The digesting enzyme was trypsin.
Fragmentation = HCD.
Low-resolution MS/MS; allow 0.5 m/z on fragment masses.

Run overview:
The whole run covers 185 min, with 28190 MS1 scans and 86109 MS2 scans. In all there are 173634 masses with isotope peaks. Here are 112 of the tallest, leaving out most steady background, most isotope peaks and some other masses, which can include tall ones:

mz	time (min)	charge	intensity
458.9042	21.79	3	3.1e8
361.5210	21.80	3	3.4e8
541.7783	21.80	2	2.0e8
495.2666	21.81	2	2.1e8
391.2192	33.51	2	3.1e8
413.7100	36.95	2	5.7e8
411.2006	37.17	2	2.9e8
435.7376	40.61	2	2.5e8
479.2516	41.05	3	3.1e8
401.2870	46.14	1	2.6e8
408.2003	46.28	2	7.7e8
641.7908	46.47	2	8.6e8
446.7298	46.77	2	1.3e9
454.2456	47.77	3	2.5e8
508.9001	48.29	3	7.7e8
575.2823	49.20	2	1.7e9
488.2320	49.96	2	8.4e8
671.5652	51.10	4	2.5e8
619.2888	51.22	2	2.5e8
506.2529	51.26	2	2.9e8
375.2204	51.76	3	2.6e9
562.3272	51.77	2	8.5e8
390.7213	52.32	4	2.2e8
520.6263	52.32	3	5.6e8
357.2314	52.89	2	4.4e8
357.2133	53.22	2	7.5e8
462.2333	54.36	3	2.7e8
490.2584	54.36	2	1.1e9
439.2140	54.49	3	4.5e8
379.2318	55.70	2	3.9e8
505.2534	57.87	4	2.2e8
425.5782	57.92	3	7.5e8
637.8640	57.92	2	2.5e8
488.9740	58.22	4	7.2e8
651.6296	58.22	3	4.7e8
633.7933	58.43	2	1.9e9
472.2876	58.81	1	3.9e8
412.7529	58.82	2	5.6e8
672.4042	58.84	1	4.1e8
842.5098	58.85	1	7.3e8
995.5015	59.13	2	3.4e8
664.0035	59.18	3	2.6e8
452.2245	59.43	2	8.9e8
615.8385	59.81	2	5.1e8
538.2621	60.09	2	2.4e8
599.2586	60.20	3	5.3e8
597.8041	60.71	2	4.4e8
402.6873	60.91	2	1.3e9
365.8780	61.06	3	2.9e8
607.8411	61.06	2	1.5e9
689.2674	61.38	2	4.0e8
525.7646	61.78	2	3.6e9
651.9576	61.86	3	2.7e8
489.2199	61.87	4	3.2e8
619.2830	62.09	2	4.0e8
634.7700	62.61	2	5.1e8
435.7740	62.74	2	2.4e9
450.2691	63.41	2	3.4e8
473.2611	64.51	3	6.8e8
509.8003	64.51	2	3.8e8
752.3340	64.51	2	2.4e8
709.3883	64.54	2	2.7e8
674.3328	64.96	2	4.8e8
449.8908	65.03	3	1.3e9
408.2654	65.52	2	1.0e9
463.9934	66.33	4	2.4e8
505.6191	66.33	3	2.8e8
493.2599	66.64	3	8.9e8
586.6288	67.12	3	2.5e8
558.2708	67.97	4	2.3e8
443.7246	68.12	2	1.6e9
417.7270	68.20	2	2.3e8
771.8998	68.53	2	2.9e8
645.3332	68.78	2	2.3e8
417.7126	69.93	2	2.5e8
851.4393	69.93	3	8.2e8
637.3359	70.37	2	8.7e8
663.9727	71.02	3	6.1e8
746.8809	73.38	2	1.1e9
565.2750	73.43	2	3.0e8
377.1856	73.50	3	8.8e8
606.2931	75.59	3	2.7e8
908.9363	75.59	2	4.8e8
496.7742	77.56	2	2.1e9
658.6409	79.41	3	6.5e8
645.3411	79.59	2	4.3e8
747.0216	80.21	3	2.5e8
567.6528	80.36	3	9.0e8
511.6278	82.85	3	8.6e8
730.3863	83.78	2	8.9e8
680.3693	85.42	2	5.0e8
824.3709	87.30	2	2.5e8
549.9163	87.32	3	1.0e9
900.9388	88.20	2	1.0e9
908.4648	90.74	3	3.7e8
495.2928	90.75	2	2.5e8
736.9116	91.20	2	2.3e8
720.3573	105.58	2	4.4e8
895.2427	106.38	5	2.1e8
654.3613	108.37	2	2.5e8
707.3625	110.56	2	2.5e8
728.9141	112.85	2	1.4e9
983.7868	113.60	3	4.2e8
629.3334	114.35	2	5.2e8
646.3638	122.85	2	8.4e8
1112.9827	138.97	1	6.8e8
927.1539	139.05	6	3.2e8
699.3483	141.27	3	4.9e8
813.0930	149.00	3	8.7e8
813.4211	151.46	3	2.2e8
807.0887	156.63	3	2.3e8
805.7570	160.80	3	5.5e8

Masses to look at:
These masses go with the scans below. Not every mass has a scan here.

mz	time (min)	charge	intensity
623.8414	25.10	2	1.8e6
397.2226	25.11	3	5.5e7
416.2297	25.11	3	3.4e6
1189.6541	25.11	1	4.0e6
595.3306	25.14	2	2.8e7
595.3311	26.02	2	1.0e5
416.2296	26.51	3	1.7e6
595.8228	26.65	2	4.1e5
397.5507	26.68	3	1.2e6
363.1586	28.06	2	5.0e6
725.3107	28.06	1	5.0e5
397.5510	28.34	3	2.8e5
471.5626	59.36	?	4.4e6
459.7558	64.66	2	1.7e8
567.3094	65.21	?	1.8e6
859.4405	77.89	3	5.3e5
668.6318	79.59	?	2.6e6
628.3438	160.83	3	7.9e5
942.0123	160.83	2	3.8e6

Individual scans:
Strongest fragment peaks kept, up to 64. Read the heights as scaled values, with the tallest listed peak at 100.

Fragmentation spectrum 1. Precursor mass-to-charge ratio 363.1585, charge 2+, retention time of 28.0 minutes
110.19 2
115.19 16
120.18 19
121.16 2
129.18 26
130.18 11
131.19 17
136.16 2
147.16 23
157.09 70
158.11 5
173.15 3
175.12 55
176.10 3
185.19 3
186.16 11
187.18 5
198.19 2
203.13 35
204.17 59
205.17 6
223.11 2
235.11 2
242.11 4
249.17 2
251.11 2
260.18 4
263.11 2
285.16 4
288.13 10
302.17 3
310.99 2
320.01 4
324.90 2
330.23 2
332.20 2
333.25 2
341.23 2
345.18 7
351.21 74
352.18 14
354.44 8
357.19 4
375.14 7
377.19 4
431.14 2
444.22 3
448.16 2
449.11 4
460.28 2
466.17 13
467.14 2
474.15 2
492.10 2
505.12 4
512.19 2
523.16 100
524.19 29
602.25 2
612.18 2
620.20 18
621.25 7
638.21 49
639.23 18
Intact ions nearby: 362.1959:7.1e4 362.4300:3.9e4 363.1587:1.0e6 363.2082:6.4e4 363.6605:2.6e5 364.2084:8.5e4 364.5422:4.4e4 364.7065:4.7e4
Matches:
* SDGDFGK: 99%
Peak identities:
imm F	120.18
y1-18	129.18
y1	147.16
a2	175.12
b2-18	185.19
y2-18	186.16
b2	203.13
y2	204.17
b3-18	242.11
b3	260.18
y3-18	333.25
y3	351.21
y3 iso1	352.18
b4-18	357.19
b4	375.14
y4-18	448.16
y4	466.17
y4 iso1	467.14
y5	523.16
y5 iso1	524.19
y6-18	620.20
y6	638.21
y6 iso1	639.23

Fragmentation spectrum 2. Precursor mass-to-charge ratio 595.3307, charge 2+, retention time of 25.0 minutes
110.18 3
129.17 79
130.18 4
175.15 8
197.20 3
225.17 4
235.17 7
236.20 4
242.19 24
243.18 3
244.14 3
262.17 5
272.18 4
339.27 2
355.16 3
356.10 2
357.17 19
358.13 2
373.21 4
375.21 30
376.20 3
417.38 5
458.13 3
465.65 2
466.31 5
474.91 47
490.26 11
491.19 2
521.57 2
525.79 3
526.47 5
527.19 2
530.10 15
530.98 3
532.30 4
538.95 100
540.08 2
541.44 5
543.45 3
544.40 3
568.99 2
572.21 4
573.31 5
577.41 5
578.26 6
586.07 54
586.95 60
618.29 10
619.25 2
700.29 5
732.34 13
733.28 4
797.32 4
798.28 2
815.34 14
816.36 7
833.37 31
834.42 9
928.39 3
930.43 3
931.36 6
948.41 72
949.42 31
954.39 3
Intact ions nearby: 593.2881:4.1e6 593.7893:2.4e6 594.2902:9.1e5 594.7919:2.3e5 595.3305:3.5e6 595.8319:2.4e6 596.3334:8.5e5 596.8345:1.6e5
Matches:
* IKDTNKDISR: 99%
Peak identities:
y1	175.15
b2-17	225.17
b2	242.19
y2	262.17
b3-18	339.27
b3	357.17
y3	375.21
y3 iso1	376.20
b4	458.13
y8^2	474.91
y4	490.26
y4 iso1	491.19
y9^2	538.95
b5	572.21
precursor-18^2	586.07
y5	618.29
y5 iso1	619.25
b6	700.29
y6	732.34
y6 iso1	733.28
b7-18	797.32
b7	815.34
y7	833.37
y7 iso1	834.42
b8	928.39
y8-18	930.43
y8-17	931.36
y8	948.41
y8 iso1	949.42

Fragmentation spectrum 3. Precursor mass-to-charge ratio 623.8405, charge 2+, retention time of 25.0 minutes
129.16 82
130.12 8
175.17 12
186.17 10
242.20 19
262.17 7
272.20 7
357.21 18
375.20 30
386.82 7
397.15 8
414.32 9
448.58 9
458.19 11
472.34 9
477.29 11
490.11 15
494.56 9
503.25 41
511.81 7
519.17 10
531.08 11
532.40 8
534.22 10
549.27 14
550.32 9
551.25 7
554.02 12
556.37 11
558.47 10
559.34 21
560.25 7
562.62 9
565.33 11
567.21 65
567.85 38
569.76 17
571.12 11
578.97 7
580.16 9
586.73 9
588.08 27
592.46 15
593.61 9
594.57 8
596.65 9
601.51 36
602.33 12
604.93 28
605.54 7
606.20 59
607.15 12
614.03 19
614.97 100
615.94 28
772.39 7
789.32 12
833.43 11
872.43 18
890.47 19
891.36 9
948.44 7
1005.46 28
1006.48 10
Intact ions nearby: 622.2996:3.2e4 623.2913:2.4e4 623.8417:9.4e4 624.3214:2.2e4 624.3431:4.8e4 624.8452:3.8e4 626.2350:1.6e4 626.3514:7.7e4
Against scan 2, this peptide measures about 57.02 Da heavier. Shared peaks include scan 2's b2, b3, b4, y1, y2, y3 and y4. Shifted by that mass, divided by the ion's charge: that scan's b7 to 872.43, y6 to 789.32, y7 to 890.47, y8 to 1005.46, y8^2 to 503.25.
Matches:
* IKDTNK[+57.0215]DISR: 75%
* anything else: 25%
Peak identities:
y1	175.17
b2	242.20
y2	262.17
b3	357.21
y3	375.20
b4	458.19
y4	490.11
y8^2	503.25
y9^2	567.21
precursor-18^2	614.97
y6-17	772.39
y6	789.32
b7	872.43
y7	890.47
y7 iso1	891.36
y8	1005.46
y8 iso1	1006.48

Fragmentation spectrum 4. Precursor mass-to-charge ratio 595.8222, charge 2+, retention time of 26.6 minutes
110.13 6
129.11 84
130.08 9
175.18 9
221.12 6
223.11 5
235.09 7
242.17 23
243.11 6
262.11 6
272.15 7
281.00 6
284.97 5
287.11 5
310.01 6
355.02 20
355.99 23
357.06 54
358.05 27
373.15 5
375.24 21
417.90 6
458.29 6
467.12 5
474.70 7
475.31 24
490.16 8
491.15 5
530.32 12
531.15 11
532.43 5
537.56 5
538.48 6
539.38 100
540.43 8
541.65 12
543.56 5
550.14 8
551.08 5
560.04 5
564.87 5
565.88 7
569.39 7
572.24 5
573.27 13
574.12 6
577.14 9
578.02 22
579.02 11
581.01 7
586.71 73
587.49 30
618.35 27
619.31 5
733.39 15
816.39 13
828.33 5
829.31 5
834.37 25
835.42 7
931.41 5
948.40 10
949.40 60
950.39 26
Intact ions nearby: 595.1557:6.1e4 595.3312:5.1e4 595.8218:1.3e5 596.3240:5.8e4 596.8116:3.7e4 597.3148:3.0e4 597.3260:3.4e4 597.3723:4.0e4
Against scan 2, the neutral mass is about 0.98 Da heavier. The peaks in common include scan 2's b4, y1, y2, y3, y4, y5, y8^2 and y9^2.
Matches:
* IKDTN[+0.9840]KDISR: 99%
Peak identities:
y1	175.18
b2	242.17
y2	262.11
b3	357.06
y3	375.24
y7^2	417.90
b4	458.29
y8^2	475.31
y4	490.16
y9-18^2	530.32
y9^2	539.38
b5	573.27
b5 iso1	574.12
precursor-18^2	586.71
y5	618.35
y5 iso1	619.31
y6	733.39
b7	816.39
y7	834.37
y7 iso1	835.42
y8-18	931.41
y8	949.40
y8 iso1	950.39

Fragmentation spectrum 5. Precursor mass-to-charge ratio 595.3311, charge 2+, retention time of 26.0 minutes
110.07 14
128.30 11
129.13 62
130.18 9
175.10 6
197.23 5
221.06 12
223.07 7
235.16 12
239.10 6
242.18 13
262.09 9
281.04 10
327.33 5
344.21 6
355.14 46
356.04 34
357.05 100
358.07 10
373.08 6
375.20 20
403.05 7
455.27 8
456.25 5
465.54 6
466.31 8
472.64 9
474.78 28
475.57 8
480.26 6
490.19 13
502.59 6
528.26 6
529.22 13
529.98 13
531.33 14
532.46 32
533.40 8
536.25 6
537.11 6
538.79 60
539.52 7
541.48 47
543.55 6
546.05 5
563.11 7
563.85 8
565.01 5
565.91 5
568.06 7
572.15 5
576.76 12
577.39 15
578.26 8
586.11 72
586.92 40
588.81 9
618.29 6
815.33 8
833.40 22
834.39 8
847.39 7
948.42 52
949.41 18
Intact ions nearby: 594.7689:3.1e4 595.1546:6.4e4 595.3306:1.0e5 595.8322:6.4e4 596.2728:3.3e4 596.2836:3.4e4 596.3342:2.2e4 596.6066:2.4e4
Same precursor as scan 2. Recurring here: that scan's y2, y3, y4, y5, y7, y8, y8^2 and y9^2.
Matches:
* IKDTNKDISR: 99%
Peak identities:
y1	175.10
b2	242.18
y2	262.09
b3	357.05
b3 iso1	358.07
y3	375.20
y8^2	474.78
y4	490.19
y9-18^2	529.98
y9^2	538.79
b5	572.15
precursor-18^2	586.11
y5	618.29
b7	815.33
y7	833.40
y7 iso1	834.39
y8	948.42
y8 iso1	949.41

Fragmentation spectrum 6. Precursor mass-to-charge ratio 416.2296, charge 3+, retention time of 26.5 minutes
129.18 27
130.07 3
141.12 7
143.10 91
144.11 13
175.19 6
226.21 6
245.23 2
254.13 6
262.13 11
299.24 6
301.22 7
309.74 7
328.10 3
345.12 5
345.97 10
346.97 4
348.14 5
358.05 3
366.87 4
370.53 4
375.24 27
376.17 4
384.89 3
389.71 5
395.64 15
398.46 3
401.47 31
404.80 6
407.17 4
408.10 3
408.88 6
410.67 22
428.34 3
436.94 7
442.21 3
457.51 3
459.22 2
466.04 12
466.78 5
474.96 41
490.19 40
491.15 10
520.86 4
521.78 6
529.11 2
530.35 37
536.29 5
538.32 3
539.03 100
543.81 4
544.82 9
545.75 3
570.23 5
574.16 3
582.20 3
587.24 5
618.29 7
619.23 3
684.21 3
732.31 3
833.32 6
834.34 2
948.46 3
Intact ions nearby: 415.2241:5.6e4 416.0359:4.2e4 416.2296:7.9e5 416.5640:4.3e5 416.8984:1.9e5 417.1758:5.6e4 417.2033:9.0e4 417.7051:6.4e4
Compared with scan 5, the neutral mass is about 57.02 Da heavier. The peaks in common include scan 5's y2, y3, y4, y5, y7, y8, y8^2 and y9^2. Moved by the same mass: that scan's b2 to 299.24.
Matches:
* [+57.0215]-IKDTNKDISR: 65%
* IK[+57.0215]DTNKDISR: 20%
* anything else: 15%
Peak identities for the leading candidate:
a1	143.10
y1	175.19
y2	262.13
b2	299.24
y5^2	309.74
y6^2	366.87
y3	375.24
y3 iso1	376.17
y8-18^2 or y8-17^2	466.04
y8^2	474.96
y4	490.19
y4 iso1	491.15
y9^2	539.03
y5	618.29
y5 iso1	619.23
y6	732.31
y7	833.32
y7 iso1	834.34
y8	948.46

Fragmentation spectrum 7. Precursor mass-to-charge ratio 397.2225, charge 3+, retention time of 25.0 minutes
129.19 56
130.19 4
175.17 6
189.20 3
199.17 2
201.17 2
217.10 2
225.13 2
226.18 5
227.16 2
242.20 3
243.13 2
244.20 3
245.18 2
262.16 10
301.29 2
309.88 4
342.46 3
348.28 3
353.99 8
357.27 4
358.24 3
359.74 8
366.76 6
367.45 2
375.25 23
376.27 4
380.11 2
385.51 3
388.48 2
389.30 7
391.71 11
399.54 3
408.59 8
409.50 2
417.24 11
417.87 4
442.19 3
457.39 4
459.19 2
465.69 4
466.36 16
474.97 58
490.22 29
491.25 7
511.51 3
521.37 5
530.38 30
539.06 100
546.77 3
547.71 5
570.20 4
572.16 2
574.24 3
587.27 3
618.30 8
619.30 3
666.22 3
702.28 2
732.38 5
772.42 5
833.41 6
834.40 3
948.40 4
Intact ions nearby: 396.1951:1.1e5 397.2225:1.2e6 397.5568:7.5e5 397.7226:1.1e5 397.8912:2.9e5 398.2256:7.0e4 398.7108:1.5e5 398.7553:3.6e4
The same neutral mass as scan 2, in a different charge state and at about the same time. The peaks in common include that scan's y3, y4, y5, y6, y7, y8, y8^2 and y9^2.
Matches:
* IKDTNKDISR: 99%
Peak identities:
y1	175.17
b2	242.20
y2	262.16
y9^3	359.74
y6^2	366.76
y3	375.25
y3 iso1	376.27
y7^2	417.24
y8^2	474.97
y4	490.22
y4 iso1	491.25
y9^2	539.06
y5	618.30
y5 iso1	619.30
y6	732.38
y7	833.41
y7 iso1	834.40
y8	948.40

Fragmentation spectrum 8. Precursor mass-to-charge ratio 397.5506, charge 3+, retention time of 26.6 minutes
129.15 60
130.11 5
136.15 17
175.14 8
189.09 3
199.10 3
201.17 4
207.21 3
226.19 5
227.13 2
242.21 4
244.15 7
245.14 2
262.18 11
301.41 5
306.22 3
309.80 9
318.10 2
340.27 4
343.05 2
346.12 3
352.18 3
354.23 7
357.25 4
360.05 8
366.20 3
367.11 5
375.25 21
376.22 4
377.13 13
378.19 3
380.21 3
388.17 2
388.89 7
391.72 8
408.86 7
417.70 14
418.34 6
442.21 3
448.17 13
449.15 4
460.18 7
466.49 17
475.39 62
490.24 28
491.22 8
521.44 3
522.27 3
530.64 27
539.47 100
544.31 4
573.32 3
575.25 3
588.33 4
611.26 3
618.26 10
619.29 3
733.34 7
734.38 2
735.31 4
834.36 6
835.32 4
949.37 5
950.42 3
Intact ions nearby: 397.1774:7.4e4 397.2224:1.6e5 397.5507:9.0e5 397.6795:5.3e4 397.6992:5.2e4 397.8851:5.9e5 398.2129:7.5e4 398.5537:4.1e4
Same neutral mass as scan 4, in a different charge state and at about the same time. The peaks in common include scan 4's y4, y5, y6, y7, y7^2, y8, y8^2 and y9^2.
Matches:
* IKDTN[+0.9840]KDISR: 98%
Peak identities:
y1	175.14
b2	242.21
y2-18	244.15
y2	262.18
y5^2	309.80
y9^3	360.05
y3	375.25
y3 iso1	376.22
precursor-18^3	391.72
y7^2	417.70
y8^2	475.39
y4	490.24
y4 iso1	491.22
y9^2	539.47
b5	573.32
y5	618.26
y5 iso1	619.29
y6	733.34
y6 iso1	734.38
y7	834.36
y7 iso1	835.32
y8	949.37
y8 iso1	950.42

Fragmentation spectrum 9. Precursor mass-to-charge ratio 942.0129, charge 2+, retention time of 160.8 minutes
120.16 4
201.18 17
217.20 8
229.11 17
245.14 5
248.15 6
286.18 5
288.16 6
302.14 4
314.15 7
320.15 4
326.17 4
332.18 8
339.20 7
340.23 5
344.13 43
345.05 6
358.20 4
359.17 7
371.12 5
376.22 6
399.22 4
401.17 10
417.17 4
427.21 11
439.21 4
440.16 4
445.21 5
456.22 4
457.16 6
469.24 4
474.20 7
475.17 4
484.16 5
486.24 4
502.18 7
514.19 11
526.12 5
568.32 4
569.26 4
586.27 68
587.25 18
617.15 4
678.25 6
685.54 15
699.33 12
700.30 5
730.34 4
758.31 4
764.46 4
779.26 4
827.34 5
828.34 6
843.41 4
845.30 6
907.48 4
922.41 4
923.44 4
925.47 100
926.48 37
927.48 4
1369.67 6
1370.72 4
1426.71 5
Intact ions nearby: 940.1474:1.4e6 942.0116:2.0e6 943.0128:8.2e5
Matches:
* DLDLGPFSLPELPLQTK: 99%
Peak identities:
imm F	120.16
a2	201.18
b2	229.11
y2	248.15
b3-18	326.17
b3	344.13
y3-18	358.20
y3-17	359.17
y3	376.22
b4-18	439.21
b4	457.16
a5	486.24
b5	514.19
y5-18	568.32
y5	586.27
y5 iso1	587.25
y12^2	685.54
y6	699.33
y6 iso1	700.30
a7	730.34
b7	758.31
b8-18	827.34
b8	845.30
y8-18	907.48
y8	925.47
y8 iso1	926.48
y12	1369.67
y12 iso1	1370.72
y13	1426.71

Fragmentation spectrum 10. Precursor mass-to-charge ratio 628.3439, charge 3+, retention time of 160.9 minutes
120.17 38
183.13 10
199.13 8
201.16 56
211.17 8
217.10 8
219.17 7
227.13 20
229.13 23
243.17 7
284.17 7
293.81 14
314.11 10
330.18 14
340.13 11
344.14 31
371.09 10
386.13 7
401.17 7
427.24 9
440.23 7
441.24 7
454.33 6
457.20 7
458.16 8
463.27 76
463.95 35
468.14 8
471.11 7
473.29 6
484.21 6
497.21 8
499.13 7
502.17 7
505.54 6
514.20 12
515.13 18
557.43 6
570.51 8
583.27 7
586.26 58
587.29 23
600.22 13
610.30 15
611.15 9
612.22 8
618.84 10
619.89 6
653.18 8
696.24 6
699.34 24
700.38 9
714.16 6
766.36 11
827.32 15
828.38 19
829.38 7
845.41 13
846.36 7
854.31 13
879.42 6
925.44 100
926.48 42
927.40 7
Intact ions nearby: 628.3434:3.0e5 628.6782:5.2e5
Same neutral mass as scan 9, in a different charge state and at about the same time. The peaks in common include that scan's b2, b3, b4, b5, b8, y5, y6 and y8.
Matches:
* DLDLGPFSLPELPLQTK: 99%
Peak identities:
imm F	120.17
a2	201.16
b2	229.13
y5^2	293.81
b3	344.14
b4	457.20
y8^2	463.27
b5	514.20
a6	583.27
y5	586.26
y5 iso1	587.29
y6	699.34
y6 iso1	700.38
b8-18	827.32
y7	828.38
y7 iso1	829.38
b8	845.41
b8 iso1	846.36
y8	925.44
y8 iso1	926.48

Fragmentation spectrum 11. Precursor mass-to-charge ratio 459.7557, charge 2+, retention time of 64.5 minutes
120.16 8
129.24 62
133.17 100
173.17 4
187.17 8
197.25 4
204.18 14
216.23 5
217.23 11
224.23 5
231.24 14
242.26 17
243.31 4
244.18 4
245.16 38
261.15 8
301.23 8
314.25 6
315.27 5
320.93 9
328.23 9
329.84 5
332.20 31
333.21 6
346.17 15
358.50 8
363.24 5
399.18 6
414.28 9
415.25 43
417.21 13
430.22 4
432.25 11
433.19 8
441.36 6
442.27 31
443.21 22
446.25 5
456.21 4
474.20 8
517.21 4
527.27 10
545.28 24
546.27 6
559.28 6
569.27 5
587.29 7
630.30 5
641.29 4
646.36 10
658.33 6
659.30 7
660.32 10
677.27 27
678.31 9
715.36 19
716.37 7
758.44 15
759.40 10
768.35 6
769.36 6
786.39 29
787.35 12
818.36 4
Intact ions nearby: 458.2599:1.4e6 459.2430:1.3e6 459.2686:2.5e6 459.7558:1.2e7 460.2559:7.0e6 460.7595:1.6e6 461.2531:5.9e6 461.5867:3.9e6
Matches:
* KLPFTAGAN: 99%
Peak identities:
imm F	120.16
y1	133.17
y2-17	187.17
y2	204.18
b2-18	224.23
b2	242.26
y3-17	244.18
y3	261.15
y4	332.20
b5-18	569.27
b5	587.29
b6	658.33
y7-18	659.30
y7-17	660.32
y7	677.27
y7 iso1	678.31
b7	715.36
b7 iso1	716.37
b8-18	768.35
b8	786.39
b8 iso1	787.35

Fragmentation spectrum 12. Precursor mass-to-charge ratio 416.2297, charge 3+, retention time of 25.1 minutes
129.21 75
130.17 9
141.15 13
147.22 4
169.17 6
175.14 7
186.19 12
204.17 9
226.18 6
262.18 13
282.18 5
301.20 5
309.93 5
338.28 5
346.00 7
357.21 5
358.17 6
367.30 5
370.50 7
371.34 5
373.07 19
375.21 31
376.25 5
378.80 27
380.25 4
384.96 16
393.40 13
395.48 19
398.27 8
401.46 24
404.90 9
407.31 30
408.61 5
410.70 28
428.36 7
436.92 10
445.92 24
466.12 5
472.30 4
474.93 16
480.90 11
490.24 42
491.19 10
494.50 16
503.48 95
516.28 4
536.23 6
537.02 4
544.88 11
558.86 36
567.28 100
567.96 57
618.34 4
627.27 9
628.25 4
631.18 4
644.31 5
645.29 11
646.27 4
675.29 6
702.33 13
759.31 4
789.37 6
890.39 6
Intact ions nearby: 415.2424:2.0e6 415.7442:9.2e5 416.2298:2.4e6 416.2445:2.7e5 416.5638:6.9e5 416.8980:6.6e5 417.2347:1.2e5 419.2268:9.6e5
Compared with scan 5, the neutral mass is about 57.02 Da heavier. Shared peaks include scan 5's y1, y2, y3 and y4. Shifted by that mass, divided by the ion's charge: that scan's y5 to 675.29, y7 to 890.39, y8^2 to 503.48, y9^2 to 567.28.
Matches:
* IKDTNK[+57.0215]DISR: 70%
* anything else: 30%
Peak identities:
y1	175.14
y2	262.18
y5^2	338.28
y3	375.21
y3 iso1	376.25
y9^3	378.80
y6^2	395.48
b7^2 or y7-18^2	436.92
y7^2	445.92
y4-18	472.30
y4	490.24
y4 iso1	491.19
y8^2	503.48
y9^2	567.28
y5	675.29
y6	789.37
y7	890.39

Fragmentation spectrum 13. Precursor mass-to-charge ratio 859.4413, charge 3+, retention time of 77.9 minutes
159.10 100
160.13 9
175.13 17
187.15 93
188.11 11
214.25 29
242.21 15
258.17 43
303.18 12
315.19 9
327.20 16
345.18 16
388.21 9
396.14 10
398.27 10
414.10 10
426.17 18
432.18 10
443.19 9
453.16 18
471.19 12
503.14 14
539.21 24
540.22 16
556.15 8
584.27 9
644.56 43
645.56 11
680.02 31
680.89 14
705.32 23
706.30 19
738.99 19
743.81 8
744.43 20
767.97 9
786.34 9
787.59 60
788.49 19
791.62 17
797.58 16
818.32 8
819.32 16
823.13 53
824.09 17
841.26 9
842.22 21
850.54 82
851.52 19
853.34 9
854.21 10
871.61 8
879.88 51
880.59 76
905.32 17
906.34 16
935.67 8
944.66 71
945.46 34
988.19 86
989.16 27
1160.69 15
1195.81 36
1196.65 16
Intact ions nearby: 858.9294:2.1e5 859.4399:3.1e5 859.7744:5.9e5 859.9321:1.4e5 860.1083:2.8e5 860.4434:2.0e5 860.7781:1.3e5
Matches:
* SVASSGLSENASQAPARPLSTNLYR: 98%
Peak identities:
a2	159.10
y1	175.13
b2	187.15
b3	258.17
b4-18	327.20
b4	345.18
b5-18	414.10
b5	432.18
b6-18	471.19
b7-18	584.27
y11^2	644.56
y12^2	680.02
y13^2	743.81
y14^2	787.59
y23^3	797.58
b9	818.32
y15^2	823.13
y16^2	879.88
y17-18^2	935.67
y17^2	944.66
y18^2	988.19
y23^2	1195.81

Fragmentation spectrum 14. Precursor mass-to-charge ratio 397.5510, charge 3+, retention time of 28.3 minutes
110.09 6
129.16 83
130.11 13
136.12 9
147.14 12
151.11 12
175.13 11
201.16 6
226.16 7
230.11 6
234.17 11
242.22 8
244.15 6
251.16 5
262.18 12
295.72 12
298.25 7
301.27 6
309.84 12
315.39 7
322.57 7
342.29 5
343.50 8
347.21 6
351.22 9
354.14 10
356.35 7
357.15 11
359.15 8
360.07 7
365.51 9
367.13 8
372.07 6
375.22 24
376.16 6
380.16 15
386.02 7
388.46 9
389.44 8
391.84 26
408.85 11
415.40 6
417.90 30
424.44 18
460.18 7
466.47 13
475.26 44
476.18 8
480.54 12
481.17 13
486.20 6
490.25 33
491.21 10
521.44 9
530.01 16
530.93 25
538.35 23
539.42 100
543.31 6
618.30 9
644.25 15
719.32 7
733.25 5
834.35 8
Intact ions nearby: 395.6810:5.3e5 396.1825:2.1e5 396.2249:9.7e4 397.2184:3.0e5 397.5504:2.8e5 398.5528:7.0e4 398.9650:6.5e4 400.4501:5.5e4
Same precursor as scan 8, but 2 min later. Recurring here: scan 8's y4, y5, y5^2, y6, y7, y7^2, y8^2 and y9^2.
Matches:
* IKDTN[+0.9840]KDISR: 98%
Peak identities:
y1	175.13
b2	242.22
y2-18	244.15
y2	262.18
y5^2	309.84
b6-18^2	342.29
b6^2	351.22
b3 or y3-18	357.15
y6^2	367.13
y3	375.22
y3 iso1	376.16
precursor-18^3	391.84
b7^2 or y7-18^2	408.85
y7^2	417.90
y8^2	475.26
y4	490.25
y4 iso1	491.21
y9^2	539.42
y5	618.30
y6	733.25
y7	834.35

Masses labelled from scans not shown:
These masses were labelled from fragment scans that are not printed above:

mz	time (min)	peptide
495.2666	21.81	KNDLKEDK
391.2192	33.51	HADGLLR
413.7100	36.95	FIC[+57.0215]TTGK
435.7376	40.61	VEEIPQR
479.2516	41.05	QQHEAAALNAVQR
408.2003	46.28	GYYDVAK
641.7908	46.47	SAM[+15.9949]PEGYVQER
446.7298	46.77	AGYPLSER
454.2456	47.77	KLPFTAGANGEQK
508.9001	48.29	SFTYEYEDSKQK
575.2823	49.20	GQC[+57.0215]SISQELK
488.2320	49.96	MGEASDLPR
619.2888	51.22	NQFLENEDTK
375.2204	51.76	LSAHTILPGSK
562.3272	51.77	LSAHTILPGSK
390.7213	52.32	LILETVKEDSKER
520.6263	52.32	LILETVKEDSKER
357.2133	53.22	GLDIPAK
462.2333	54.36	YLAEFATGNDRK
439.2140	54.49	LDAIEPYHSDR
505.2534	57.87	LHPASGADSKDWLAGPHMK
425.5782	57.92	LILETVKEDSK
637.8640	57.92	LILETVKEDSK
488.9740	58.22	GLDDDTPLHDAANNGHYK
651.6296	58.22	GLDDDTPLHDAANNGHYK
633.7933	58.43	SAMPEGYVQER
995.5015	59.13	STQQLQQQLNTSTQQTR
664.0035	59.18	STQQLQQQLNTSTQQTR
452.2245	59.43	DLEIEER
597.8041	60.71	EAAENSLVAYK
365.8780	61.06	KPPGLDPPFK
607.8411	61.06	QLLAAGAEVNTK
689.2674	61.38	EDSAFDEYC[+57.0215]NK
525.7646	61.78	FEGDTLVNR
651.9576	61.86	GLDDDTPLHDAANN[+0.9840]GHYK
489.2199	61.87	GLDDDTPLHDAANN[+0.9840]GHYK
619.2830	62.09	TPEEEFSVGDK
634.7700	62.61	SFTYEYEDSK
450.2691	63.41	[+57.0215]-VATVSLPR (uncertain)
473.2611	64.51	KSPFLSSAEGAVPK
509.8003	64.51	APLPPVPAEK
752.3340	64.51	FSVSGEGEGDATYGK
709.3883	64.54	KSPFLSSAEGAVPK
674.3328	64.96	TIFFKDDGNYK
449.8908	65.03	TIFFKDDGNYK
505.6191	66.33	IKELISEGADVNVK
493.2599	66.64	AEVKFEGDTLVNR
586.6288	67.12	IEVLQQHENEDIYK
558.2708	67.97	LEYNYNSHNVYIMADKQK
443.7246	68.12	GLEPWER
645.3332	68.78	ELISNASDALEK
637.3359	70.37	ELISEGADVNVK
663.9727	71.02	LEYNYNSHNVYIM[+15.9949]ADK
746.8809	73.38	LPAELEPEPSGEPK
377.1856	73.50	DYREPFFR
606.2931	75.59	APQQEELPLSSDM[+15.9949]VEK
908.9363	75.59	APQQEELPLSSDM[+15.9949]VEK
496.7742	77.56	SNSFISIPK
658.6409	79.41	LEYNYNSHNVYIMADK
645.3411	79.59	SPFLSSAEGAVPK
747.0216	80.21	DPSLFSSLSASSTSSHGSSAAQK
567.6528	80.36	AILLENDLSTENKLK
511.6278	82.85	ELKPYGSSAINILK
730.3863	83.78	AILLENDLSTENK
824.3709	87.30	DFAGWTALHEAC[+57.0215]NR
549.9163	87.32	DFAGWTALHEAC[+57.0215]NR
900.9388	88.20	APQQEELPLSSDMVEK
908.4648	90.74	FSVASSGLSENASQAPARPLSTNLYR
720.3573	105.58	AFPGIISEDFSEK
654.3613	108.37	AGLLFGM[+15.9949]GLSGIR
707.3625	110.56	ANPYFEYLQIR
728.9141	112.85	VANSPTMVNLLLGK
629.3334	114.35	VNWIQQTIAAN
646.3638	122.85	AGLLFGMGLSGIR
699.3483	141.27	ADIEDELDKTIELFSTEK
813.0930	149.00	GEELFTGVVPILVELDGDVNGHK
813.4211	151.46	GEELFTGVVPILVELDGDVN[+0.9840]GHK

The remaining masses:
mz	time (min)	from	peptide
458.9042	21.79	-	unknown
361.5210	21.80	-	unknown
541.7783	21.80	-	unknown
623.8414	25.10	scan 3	IKDTNK[+57.0215]DISR (uncertain)
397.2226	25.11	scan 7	IKDTNKDISR
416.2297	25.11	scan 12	IKDTNK[+57.0215]DISR (uncertain)
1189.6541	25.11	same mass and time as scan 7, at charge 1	IKDTNKDISR
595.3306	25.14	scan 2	IKDTNKDISR
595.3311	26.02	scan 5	IKDTNKDISR
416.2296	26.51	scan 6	[+57.0215]-IKDTNKDISR (site uncertain)
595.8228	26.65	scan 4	IKDTN[+0.9840]KDISR
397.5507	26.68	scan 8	IKDTN[+0.9840]KDISR
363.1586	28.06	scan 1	SDGDFGK
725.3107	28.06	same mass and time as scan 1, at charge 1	SDGDFGK
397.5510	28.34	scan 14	IKDTN[+0.9840]KDISR
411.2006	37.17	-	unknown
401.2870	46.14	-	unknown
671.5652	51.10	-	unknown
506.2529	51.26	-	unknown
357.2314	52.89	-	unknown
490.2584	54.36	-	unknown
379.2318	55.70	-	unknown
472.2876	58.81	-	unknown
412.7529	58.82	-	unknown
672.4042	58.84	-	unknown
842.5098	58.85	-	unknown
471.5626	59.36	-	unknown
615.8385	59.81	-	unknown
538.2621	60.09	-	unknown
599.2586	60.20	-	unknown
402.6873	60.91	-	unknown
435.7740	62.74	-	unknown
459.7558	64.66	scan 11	KLPFTAGAN
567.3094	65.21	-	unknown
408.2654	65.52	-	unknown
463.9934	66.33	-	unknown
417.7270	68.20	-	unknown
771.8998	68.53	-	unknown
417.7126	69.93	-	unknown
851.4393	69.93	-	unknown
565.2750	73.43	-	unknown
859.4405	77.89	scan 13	SVASSGLSENASQAPARPLSTNLYR
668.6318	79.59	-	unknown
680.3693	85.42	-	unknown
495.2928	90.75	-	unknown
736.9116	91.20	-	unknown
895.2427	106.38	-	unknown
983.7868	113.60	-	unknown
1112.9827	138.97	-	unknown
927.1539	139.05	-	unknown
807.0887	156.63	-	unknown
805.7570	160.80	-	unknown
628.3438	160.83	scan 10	DLDLGPFSLPELPLQTK
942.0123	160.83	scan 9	DLDLGPFSLPELPLQTK